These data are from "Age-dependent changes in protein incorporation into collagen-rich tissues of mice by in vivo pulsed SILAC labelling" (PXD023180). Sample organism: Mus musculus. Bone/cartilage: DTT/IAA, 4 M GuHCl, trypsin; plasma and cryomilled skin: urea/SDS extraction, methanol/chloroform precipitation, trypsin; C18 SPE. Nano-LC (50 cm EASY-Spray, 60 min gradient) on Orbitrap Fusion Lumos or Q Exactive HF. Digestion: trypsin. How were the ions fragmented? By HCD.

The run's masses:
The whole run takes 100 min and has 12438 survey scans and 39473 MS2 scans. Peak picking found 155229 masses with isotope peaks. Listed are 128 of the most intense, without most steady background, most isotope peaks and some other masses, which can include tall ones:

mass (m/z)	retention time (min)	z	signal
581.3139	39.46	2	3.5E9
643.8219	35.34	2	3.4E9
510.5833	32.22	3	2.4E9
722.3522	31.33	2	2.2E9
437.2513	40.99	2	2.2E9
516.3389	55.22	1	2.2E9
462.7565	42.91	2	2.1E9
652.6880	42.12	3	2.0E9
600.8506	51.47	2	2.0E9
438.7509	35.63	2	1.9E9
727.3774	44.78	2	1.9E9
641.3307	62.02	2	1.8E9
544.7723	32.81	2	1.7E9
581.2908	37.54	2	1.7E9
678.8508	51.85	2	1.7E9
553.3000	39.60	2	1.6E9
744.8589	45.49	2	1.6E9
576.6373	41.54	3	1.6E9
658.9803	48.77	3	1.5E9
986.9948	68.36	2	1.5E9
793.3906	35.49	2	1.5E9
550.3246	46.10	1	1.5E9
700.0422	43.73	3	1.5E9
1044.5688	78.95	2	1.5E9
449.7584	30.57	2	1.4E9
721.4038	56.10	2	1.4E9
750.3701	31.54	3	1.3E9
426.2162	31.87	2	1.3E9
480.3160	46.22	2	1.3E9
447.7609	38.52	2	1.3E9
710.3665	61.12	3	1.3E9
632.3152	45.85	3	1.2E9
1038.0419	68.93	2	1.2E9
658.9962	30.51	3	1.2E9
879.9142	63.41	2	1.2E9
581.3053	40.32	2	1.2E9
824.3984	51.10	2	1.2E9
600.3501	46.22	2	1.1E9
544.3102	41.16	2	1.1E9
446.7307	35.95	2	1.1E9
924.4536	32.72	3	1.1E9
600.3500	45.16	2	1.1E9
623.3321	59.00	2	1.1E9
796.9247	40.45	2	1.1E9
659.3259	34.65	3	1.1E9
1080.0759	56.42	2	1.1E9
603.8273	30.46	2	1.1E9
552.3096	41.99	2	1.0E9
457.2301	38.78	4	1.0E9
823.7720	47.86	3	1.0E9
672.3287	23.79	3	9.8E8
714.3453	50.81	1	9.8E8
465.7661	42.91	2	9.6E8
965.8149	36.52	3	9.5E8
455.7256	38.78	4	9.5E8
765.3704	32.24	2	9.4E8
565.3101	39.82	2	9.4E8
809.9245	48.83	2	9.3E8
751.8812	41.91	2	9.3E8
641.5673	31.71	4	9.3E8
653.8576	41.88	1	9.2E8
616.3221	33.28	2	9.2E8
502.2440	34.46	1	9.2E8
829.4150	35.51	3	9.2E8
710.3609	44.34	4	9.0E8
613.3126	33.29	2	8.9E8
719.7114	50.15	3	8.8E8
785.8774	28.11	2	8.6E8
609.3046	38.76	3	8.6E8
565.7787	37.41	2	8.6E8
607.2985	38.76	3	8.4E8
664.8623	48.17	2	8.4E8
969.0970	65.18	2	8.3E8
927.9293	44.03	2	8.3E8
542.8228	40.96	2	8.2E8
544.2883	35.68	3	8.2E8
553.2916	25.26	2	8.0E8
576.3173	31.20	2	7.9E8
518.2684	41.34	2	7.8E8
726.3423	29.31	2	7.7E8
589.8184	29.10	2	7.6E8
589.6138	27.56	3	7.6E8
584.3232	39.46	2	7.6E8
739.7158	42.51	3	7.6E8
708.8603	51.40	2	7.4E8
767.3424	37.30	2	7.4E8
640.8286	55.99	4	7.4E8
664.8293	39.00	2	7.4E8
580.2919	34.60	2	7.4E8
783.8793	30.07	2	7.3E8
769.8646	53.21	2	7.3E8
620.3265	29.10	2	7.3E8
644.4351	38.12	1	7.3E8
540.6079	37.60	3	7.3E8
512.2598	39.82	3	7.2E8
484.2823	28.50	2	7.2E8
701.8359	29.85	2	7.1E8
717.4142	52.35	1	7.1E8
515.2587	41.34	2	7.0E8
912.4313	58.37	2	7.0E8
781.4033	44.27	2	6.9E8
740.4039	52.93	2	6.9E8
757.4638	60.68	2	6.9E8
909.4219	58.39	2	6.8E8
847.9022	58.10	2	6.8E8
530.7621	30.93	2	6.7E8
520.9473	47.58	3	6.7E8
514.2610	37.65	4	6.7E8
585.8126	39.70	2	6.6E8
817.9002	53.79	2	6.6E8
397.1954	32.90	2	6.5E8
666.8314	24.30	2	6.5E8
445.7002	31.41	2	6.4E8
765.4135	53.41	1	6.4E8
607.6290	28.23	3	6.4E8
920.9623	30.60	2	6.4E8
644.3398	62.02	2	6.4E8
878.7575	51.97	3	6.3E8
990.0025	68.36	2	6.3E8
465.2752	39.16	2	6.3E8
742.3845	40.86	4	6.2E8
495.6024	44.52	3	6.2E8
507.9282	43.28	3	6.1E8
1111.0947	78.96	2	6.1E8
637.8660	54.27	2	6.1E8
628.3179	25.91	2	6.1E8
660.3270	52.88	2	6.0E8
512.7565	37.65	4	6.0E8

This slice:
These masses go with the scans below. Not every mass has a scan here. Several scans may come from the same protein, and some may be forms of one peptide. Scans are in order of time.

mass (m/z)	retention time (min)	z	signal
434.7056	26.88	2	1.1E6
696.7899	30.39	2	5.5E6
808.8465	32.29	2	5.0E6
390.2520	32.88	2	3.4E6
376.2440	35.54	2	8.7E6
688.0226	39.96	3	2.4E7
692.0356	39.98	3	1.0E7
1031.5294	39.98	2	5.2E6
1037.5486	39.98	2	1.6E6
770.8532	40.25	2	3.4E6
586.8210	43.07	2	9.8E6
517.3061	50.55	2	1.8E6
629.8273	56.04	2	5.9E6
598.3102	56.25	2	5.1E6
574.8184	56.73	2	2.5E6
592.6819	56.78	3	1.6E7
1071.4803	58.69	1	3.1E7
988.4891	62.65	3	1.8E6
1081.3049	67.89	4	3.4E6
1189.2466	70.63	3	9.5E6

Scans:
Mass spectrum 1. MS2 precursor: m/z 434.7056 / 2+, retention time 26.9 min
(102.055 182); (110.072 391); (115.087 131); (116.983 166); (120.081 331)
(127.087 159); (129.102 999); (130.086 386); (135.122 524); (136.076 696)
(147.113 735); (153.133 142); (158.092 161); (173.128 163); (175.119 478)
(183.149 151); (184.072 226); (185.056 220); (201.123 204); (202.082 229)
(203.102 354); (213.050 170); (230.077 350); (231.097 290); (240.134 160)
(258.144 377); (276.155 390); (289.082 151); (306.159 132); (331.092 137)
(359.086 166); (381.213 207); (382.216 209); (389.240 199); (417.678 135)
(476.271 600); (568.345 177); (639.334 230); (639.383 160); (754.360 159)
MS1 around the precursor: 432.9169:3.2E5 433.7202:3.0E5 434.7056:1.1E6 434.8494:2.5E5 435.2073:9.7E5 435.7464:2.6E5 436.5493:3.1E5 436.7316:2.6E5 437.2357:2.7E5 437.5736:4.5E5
Peak identities:
147.11: y1 +K
276.16: y2 +E
389.24: y3 +I
476.27: y4 +S
639.33: y5 +Y
754.36: y6 +D
230.08: b2 +ND
129.10: y1-H2O
130.09: y1-NH3
258.14: y2-H2O
213.05: b2-NH3
202.08: a2
102.06: immonium E
136.08: immonium Y
Rank 1: NDYSIEK
Confidence: 0.99
Protein: Titin (Ttn, A2ASS6)

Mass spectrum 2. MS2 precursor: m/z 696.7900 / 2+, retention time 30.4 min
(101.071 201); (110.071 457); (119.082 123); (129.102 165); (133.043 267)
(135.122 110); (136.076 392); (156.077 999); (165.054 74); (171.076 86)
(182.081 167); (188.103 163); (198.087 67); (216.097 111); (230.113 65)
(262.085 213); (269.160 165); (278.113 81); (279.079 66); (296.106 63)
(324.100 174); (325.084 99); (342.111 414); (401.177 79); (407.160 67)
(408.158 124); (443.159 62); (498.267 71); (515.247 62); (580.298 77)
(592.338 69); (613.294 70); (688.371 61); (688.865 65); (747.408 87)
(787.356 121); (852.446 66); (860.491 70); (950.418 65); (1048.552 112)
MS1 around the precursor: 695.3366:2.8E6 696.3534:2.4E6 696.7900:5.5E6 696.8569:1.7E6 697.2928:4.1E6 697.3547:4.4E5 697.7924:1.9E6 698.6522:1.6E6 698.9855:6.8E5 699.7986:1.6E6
Peak identities:
182.08: y1 +Y
342.11: y2 +C(+57.02)
443.16: y3 +T
515.25: b5
787.36: b8 +SGQ
950.42: b9 +Y
324.10: y2-H2O
101.07: immonium Q
133.04: immonium C(cam)
136.08: immonium Y
Rank 1: VDKGDSGQYTC(+57.02)Y
Confidence: 0.90
Protein: Titin (Ttn, A2ASS6)

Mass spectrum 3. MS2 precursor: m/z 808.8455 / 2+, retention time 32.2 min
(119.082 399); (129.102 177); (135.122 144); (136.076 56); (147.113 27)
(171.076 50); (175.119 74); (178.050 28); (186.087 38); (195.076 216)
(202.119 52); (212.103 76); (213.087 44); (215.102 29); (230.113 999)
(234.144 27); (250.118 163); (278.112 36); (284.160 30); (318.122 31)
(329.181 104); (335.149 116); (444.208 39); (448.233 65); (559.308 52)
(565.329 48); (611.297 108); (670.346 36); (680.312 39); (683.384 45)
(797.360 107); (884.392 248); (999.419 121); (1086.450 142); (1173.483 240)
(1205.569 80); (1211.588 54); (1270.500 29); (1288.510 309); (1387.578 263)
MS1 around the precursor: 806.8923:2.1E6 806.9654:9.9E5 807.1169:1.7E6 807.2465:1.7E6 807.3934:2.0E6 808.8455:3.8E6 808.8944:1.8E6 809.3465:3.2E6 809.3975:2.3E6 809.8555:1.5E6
Peak identities:
175.12: y1 +R
335.15: y2 +C(+57.02)
448.23: y3 +I
611.30: y4 +Y
797.36: y6 +GE
884.39: y7 +S
999.42: y8 +D
1086.45: y9 +S
1173.48: y10 +S
1288.51: y11 +D
1387.58: y12 +V
230.11: b2 +TQ
329.18: b3 +V
444.21: b4 +D
318.12: y2-NH3
1270.50: y11-H2O
212.10: b2-H2O
213.09: b2-NH3
202.12: a2
215.10: internal-VD
136.08: immonium Y
Rank 1: TQVDSSDSGEYIC(+57.02)R
Confidence: 0.99
Protein: Titin (Ttn, A2ASS6)

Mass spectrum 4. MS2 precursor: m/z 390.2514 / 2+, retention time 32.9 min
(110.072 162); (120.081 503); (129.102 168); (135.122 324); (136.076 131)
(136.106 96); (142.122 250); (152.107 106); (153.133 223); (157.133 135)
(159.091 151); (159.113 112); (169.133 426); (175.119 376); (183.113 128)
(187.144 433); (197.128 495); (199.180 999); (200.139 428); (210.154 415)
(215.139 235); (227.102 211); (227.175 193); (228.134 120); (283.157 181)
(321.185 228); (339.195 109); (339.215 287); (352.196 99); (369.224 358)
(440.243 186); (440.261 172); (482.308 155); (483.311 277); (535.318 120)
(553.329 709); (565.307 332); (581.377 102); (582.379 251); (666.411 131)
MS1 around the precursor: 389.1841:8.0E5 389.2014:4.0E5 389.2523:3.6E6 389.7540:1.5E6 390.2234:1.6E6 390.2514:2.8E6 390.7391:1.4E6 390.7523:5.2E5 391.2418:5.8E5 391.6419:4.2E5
Peak identities:
153.13: y1 +K(+6.02)
210.15: y2 +G
339.20: y3 +E
440.24: y4 +T
553.33: y5 +L
666.41: y6 +I
227.18: b2 +LI
135.12: y1-H2O
136.11: y1-NH3
321.19: y3-H2O
535.32: y5-H2O
199.18: a2
Rank 1: LILTEGK(+6.02)
Confidence: 0.99
Protein: Titin (Ttn, A2ASS6) (or a close relative)

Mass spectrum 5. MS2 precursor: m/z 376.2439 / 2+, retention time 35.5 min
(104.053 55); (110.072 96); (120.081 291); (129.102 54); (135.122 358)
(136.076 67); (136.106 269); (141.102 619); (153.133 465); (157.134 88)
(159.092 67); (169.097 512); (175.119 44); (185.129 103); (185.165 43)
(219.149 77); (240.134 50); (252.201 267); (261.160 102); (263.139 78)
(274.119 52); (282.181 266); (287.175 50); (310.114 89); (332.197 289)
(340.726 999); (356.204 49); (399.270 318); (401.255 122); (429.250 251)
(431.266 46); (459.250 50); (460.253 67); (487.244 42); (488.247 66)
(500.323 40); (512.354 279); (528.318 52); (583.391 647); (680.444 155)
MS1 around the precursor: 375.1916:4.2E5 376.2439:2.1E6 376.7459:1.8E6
Peak identities:
153.13: y1 +K(+6.02)
252.20: y2 +V
399.27: y3 +F
512.35: y4 +I
583.39: y5 +A
680.44: y6 +P
340.73: y6^2
169.10: b2 +AP
240.13: b3 +A
135.12: y1-H2O
136.11: y1-NH3
141.10: a2
157.13: internal-AI-CO
185.13: internal-AI
261.16: internal-IF
282.18: internal-PAI
332.20: internal-AIF
429.25: internal-PAIF
431.27: internal-AIFV
528.32: internal-PAIFV
120.08: immonium F
Rank 1: APAIFVK(+6.02)
Confidence: 0.99
Protein: Titin (Ttn, A2ASS6)

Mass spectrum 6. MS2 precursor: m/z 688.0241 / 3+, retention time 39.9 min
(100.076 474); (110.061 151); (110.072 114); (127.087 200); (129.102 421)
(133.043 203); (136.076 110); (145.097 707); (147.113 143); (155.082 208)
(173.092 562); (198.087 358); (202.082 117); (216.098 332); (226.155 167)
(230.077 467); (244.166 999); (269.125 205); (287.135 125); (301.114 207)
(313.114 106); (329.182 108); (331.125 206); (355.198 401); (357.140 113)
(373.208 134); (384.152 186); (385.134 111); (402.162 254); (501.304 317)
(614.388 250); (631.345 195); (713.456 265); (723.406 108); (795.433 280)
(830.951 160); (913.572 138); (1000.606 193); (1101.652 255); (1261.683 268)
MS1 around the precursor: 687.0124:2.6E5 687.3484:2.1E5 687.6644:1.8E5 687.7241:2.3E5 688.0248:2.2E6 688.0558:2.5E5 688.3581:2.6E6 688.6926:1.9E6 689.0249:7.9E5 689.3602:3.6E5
Peak identities:
147.11: y1 +K
244.17: y2 +P
373.21: y3 +E
501.30: y4 +K
614.39: y5 +I
713.46: y6 +V
913.57: y8 +SI
1000.61: y9 +S
1101.65: y10 +T
1261.68: y11 +C(+57.02)
631.35: y11^2
723.41: y13^2 +AL
795.43: y15^2 +GS
830.95: y16^2 +A
173.09: b2 +AT
287.14: b3 +N
402.16: b4 +D
129.10: y1-H2O
226.16: y2-H2O
355.20: y3-H2O
155.08: b2-H2O
269.13: b3-H2O
384.15: b4-H2O
385.13: b4-NH3
145.10: a2
198.09: internal-TN-H2O
202.08: internal-ND-CO
216.10: internal-TN
230.08: internal-ND
301.11: internal-NDA
313.11: internal-TND-H2O
329.18: internal-GSAL
331.13: internal-TND
133.04: immonium C(cam)
Rank 1: ATNDAGSALC(+57.02)TSSIVIKEPK
Confidence: 0.99
Protein: Titin (Ttn, A2ASS6)

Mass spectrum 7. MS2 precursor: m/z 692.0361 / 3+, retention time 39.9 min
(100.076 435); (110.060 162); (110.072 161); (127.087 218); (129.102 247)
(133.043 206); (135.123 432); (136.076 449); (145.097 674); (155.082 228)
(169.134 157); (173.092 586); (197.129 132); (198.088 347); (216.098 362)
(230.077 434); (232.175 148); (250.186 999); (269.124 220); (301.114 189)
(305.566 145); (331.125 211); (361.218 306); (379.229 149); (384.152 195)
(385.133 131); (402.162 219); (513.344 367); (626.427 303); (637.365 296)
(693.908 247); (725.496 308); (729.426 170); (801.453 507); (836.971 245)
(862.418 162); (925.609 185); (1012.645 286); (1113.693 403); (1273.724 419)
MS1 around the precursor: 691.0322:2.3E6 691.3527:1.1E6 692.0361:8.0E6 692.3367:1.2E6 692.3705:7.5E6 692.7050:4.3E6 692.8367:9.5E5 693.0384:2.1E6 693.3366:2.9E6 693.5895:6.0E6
Against scan 6, the neutral mass is about 12.04 Da heavier. Shared peaks include scan 6's b2 and b4. Moved by the same mass: that scan's y4 to 513.34, y5 to 626.43, y6 to 725.50, y8 to 925.61, y9 to 1012.65.
Peak identities:
250.19: y2 +PK(+6.02)
379.23: y3 +E
513.34: y4 +K(+6.02)
626.43: y5 +I
725.50: y6 +V
925.61: y8 +SI
1012.65: y9 +S
1113.69: y10 +T
1273.72: y11 +C(+57.02)
637.37: y11^2
693.91: y12^2 +L
729.43: y13^2 +A
801.45: y15^2 +GS
836.97: y16^2 +A
173.09: b2 +AT
402.16: b4 +ND
135.12: y1-H2O
232.18: y2-H2O
361.22: y3-H2O
155.08: b2-H2O
269.12: b3-H2O
384.15: b4-H2O
385.13: b4-NH3
145.10: a2
198.09: internal-TN-H2O
216.10: internal-TN
230.08: internal-ND
301.11: internal-NDA
331.13: internal-TND
133.04: immonium C(cam)
Rank 1: ATNDAGSALC(+57.02)TSSIVIK(+6.02)EPK(+6.02)
Confidence: 0.99
Protein: Titin (Ttn, A2ASS6)

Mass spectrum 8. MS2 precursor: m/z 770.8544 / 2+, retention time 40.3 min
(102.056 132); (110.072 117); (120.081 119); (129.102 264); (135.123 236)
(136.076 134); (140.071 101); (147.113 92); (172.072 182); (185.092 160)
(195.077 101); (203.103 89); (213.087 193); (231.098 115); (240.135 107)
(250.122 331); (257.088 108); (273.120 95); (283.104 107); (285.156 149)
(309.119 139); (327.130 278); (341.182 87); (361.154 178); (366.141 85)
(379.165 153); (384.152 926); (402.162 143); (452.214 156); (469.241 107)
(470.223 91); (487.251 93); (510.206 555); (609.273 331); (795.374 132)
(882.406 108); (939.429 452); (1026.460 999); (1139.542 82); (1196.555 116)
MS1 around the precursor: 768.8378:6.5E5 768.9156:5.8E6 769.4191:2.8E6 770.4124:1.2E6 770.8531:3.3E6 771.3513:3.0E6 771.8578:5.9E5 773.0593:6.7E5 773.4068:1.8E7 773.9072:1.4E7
Peak identities:
147.11: y1 +K
250.12: y2 +C
379.17: y3 +E
510.21: y4 +M
609.27: y5 +V
795.37: y7 +SV
882.41: y8 +S
939.43: y9 +G
1026.46: y10 +S
1139.54: y11 +L
1196.56: y12 +G
231.10: b2 +ET
402.16: b4 +NG
129.10: y1-H2O
361.15: y3-H2O
213.09: b2-H2O
327.13: b3-H2O
384.15: b4-H2O
102.06: a1
203.10: a2
172.07: internal-NG
273.12: internal-TNG
285.16: internal-NGL
Rank 1: ETNGLSGSSVVMECK
Confidence: 0.99
Protein: Titin (Ttn, A2ASS6)

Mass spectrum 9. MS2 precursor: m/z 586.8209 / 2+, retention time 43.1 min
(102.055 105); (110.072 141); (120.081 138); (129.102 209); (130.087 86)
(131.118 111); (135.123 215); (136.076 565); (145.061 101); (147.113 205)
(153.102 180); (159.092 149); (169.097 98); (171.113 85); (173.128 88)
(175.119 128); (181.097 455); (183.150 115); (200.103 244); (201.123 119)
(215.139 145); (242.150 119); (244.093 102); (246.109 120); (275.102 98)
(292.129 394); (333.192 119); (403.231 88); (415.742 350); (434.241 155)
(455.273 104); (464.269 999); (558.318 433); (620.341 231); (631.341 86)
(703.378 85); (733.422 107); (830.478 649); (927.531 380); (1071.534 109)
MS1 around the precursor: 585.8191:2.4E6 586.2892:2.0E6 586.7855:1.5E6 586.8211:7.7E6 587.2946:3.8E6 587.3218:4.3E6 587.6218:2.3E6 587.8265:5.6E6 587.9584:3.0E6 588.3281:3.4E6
Peak identities:
147.11: y1 +K
333.19: y2 +W
434.24: y3 +T
620.34: y5 +SV
733.42: y6 +I
830.48: y7 +P
415.74: y7^2
927.53: y8 +P
464.27: y8^2
145.06: b2 +SG
246.11: b3 +T
129.10: y1-H2O
130.09: y1-NH3
173.13: internal-IS-CO
201.12: internal-IS
159.09: immonium W
Rank 1: SGTPPISVTWK
Confidence: 0.99
Protein: Titin (Ttn, A2ASS6)

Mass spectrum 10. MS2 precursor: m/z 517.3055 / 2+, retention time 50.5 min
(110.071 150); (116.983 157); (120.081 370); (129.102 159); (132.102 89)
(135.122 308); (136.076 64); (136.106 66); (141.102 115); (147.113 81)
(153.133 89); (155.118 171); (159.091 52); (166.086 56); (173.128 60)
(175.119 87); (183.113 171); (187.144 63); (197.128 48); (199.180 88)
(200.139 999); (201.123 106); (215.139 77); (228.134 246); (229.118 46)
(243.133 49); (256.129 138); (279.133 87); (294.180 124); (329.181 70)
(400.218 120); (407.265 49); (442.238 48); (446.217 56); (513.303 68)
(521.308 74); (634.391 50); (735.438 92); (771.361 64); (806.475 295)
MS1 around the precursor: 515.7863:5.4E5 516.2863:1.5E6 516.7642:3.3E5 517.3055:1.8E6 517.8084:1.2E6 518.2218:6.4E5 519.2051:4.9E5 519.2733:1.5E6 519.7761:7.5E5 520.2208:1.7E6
Peak identities:
147.11: y1 +K
294.18: y2 +F
407.27: y3 +I
521.31: y4 +N
634.39: y5 +L
735.44: y6 +T
806.48: y7 +A
228.13: b2 +NI
400.22: b4 +AT
513.30: b5 +L
129.10: y1-H2O
200.14: a2
187.14: internal-TL-CO
197.13: internal-TL-H2O
215.14: internal-TL
329.18: internal-TLN
120.08: immonium F
Rank 1: NIATLNIFK
Confidence: 0.99
Protein: Titin (Ttn, A2ASS6)

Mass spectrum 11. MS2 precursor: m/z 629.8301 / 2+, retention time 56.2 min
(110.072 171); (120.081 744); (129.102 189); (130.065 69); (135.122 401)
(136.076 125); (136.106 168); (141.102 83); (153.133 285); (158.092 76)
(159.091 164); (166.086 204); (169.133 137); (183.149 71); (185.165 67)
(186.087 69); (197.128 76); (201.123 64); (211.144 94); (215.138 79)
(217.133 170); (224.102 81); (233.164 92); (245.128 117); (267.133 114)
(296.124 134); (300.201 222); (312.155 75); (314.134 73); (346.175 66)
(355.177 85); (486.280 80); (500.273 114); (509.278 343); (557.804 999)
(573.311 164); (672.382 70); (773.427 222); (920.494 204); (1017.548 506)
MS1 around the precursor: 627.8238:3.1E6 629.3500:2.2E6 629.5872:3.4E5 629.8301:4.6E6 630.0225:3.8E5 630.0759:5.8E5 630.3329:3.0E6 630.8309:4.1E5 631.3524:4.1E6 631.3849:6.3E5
Peak identities:
153.13: y1 +K(+6.02)
300.20: y2 +F
486.28: y3 +W
573.31: y4 +S
672.38: y5 +V
773.43: y6 +T
920.49: y7 +F
1017.55: y8 +P
509.28: y8^2
557.80: y9^2 +P
135.12: y1-H2O
136.11: y1-NH3
500.27: y8-H2O^2
224.10: b3-H2O
201.12: internal-TV
217.13: internal-PF-CO
245.13: internal-PF
346.18: internal-PFT
120.08: immonium F
159.09: immonium W
Rank 1: GSPPFTVSWFK(+6.02)
Confidence: 0.99
Protein: Titin (Ttn, A2ASS6)

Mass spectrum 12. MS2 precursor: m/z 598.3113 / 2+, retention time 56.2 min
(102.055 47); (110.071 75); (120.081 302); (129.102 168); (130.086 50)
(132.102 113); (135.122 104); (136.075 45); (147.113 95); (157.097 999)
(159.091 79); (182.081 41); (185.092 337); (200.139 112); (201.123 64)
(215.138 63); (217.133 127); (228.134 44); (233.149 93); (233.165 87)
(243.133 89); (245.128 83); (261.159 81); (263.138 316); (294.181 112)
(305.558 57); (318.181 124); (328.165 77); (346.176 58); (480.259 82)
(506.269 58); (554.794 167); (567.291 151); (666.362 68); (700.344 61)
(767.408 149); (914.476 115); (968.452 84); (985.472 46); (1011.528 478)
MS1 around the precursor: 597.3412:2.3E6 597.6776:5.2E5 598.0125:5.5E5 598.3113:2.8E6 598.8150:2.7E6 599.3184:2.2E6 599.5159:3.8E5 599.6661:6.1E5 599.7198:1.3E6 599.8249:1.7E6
Peak identities:
147.11: y1 +K
294.18: y2 +F
480.26: y3 +W
567.29: y4 +S
666.36: y5 +V
767.41: y6 +T
914.48: y7 +F
1011.53: y8 +P
506.27: y8^2
554.79: y9^2 +P
185.09: b2 +SP
129.10: y1-H2O
130.09: y1-NH3
157.10: a2
201.12: internal-TV
217.13: internal-PF-CO
245.13: internal-PF
328.17: internal-PFT-H2O
346.18: internal-PFT
120.08: immonium F
159.09: immonium W
Rank 1: SPPFTVSWFK
Confidence: 0.99
Protein: Titin (Ttn, A2ASS6)

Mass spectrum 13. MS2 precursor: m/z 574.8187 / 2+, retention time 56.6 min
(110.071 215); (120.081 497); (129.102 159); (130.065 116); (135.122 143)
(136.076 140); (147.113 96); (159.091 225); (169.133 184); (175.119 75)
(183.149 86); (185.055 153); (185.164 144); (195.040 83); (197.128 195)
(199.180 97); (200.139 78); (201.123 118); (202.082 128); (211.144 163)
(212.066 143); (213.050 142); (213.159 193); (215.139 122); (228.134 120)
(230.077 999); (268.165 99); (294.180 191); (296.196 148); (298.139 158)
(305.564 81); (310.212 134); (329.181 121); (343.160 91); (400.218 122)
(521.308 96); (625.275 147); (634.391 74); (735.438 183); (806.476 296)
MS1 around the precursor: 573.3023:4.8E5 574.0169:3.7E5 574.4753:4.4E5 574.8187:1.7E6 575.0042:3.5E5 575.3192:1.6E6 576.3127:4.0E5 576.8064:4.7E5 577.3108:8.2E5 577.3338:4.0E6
Against scan 10, the neutral mass is about 115.03 Da heavier. Shared peaks include that scan's y1, y2, y4, y5, y6 and y7. Moved by the same mass: scan 10's b2 to 343.16 (b3 here).
Peak identities:
147.11: y1 +K
294.18: y2 +F
521.31: y4 +NI
634.39: y5 +L
735.44: y6 +T
806.48: y7 +A
230.08: b2 +DN
343.16: b3 +I
129.10: y1-H2O
212.07: b2-H2O
213.05: b2-NH3
202.08: a2
197.13: internal-TL-H2O
200.14: internal-NI-CO
215.14: internal-TL
228.13: internal-NI
329.18: internal-TLN
400.22: internal-NIAT
120.08: immonium F
Rank 1: DNIATLNIFK
Confidence: 0.99
Protein: Titin (Ttn, A2ASS6)

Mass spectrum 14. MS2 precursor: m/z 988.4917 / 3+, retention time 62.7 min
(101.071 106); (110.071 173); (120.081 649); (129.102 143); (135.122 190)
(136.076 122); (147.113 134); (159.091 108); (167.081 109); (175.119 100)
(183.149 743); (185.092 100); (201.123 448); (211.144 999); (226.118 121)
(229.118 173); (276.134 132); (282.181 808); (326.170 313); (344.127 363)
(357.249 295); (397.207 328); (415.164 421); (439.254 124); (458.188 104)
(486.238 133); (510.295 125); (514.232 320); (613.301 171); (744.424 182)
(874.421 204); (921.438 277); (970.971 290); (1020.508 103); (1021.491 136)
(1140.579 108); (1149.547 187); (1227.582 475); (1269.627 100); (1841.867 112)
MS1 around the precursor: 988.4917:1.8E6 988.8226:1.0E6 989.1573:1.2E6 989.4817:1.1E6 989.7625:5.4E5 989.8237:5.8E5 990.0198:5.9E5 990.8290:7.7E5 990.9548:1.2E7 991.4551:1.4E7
Peak identities:
147.11: y1 +K
357.25: y3 +PI
744.42: y7
1140.58: y10 +C(+57.02)HV
1269.63: y11 +E
1841.87: y17
921.44: y17^2
970.97: y18^2 +V
1020.51: y19^2 +V
1227.58: y23^2
229.12: b2 +DI
326.17: b3 +P
439.25: b4 +L
510.30: b5 +A
129.10: y1-H2O
201.12: a2
282.18: internal-PLA
344.13: internal-PMD
415.16: internal-APMD
514.23: internal-PMDAV
613.30: internal-PMDAVV
101.07: immonium Q
110.07: immonium H
Rank 1: DIPLAPMDAVVGESADLEC(+57.02)HVTGTQPIK
Confidence: 0.90
Protein: Titin (Ttn, A2ASS6)

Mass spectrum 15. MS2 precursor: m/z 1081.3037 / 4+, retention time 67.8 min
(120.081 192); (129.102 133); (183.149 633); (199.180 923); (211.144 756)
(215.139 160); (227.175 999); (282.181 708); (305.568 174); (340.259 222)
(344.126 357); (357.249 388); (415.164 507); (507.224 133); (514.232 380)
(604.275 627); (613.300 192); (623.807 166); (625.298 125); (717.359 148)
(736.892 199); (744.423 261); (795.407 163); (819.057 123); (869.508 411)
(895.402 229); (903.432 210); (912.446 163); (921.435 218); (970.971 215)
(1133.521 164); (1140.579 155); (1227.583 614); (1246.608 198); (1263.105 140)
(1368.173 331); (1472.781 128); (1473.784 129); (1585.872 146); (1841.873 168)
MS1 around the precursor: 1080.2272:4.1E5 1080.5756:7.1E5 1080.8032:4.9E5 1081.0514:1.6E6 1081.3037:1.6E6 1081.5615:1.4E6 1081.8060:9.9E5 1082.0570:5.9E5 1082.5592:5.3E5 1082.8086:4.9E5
Peak identities:
357.25: y3 +PIK
744.42: y7
1140.58: y10 +C(+57.02)HV
1841.87: y17
921.44: y17^2
970.97: y18^2 +V
1227.58: y23^2
1263.11: y24^2 +A
1368.17: y26^2 +PL
912.45: y26^3
227.18: b2 +LI
340.26: b3 +L
869.51: b8
1472.78: b13
736.89: b13^2
1585.87: b14 +I
129.10: y1-H2O
199.18: a2
183.15: internal-IP-CO
211.14: internal-IP
215.14: internal-LT
282.18: internal-PLA
344.13: internal-PMD
415.16: internal-APMD
507.22: internal-PFFD
514.23: internal-PMDAV
604.28: internal-PPFFD
613.30: internal-PMDAVV
625.30: internal-PLAPMD
717.36: internal-PPFFDI
120.08: immonium F
1473.78: b13 13C
Rank 1: LILTEGKNPPFFDIPLAPMDAVVGESADLEC(+57.02)HVTGTQPIK as its M+2 isotope
Confidence: 0.90
Protein: Titin (Ttn, A2ASS6)

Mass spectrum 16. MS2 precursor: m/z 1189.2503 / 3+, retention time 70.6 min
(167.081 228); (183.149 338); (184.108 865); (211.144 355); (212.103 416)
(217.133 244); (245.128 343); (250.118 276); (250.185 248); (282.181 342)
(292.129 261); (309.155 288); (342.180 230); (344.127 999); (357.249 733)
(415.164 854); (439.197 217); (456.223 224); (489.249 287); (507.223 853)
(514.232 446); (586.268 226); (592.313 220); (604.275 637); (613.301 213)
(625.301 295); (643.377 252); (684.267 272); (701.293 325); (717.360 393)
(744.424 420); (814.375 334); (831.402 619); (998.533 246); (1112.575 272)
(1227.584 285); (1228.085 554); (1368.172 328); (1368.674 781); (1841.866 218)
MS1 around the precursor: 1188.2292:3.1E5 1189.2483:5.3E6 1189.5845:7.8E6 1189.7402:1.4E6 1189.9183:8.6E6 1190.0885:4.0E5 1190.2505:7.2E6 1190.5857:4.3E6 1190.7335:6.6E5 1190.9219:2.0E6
Against scan 14, this peptide measures about 602.28 Da heavier. The peaks in common include that scan's y3, y7, y17 and y23^2. Moved by the same mass: that scan's b2 to 831.40 (b7 here), b5 to 1112.58 (b10 here).
Peak identities:
357.25: y3 +PIK
643.38: y6 +GTQ
744.42: y7 +T
1841.87: y17
1227.58: y23^2
1368.17: y26^2 +PLA
212.10: b2 +NP
309.16: b3 +P
456.22: b4 +F
831.40: b7 +FDI
1112.58: b10 +PLA
292.13: b3-NH3
439.20: b4-NH3
586.27: b5-NH3
701.29: b6-NH3
814.38: b7-NH3
184.11: a2
282.18: internal-PLA
342.18: internal-PPF
344.13: internal-PMD
415.16: internal-APMD
489.25: internal-PPFF
507.22: internal-PFFD
514.23: internal-PMDAV
604.28: internal-PPFFD
613.30: internal-PMDAVV
625.30: internal-PLAPMD
717.36: internal-PPFFDI
1228.09: y23^2 13C
1368.67: y26^2 13C
Rank 1: NPPFFDIPLAPMDAVVGESADLEC(+57.02)HVTGTQPIK
Confidence: 0.90
Protein: Titin (Ttn, A2ASS6)

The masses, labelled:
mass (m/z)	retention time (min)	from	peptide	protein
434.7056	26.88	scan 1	NDYSIEK	Ttn
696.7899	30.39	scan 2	VDKGDSGQYTC(+57.02)Y	Ttn
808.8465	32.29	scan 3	TQVDSSDSGEYIC(+57.02)R	Ttn
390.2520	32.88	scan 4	LILTEGK(+6.02)	Ttn (or a close relative)
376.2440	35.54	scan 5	APAIFVK(+6.02)	Ttn
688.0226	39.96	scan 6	ATNDAGSALC(+57.02)TSSIVIKEPK	Ttn
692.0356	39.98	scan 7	ATNDAGSALC(+57.02)TSSIVIK(+6.02)EPK(+6.02)	Ttn
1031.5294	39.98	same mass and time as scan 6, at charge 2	ATNDAGSALC(+57.02)TSSIVIKEPK	Ttn
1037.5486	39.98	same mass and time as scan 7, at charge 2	ATNDAGSALC(+57.02)TSSIVIK(+6.02)EPK(+6.02)	Ttn
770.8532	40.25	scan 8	ETNGLSGSSVVMECK	Ttn
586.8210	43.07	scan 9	SGTPPISVTWK	Ttn
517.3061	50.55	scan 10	NIATLNIFK	Ttn
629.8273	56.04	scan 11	GSPPFTVSWFK(+6.02)	Ttn
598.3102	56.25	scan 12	SPPFTVSWFK	Ttn
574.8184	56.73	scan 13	DNIATLNIFK	Ttn
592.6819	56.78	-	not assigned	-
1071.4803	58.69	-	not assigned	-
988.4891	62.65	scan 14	DIPLAPMDAVVGESADLEC(+57.02)HVTGTQPIK	Ttn
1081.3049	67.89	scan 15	LILTEGKNPPFFDIPLAPMDAVVGESADLEC(+57.02)HVTGTQPIK as its M+2 isotope	Ttn
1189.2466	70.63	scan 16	NPPFFDIPLAPMDAVVGESADLEC(+57.02)HVTGTQPIK	Ttn

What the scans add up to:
- Scans 1, 2, 3, 4, 5, 6, 7, 8, 9, 10, 11, 12, 13, 14, 15 and 16: 15 peptides of Titin (Ttn, A2ASS6). These scans cover residues 8578-8592, 8688-8698, 8754-8760, 8763-8769, 8780-8790, 8909-8922, 8997-9006, 9032-9071, 9103-9114 and 9212-9231 of its 35213 residues. 1 of the peptides could also come from a close relative.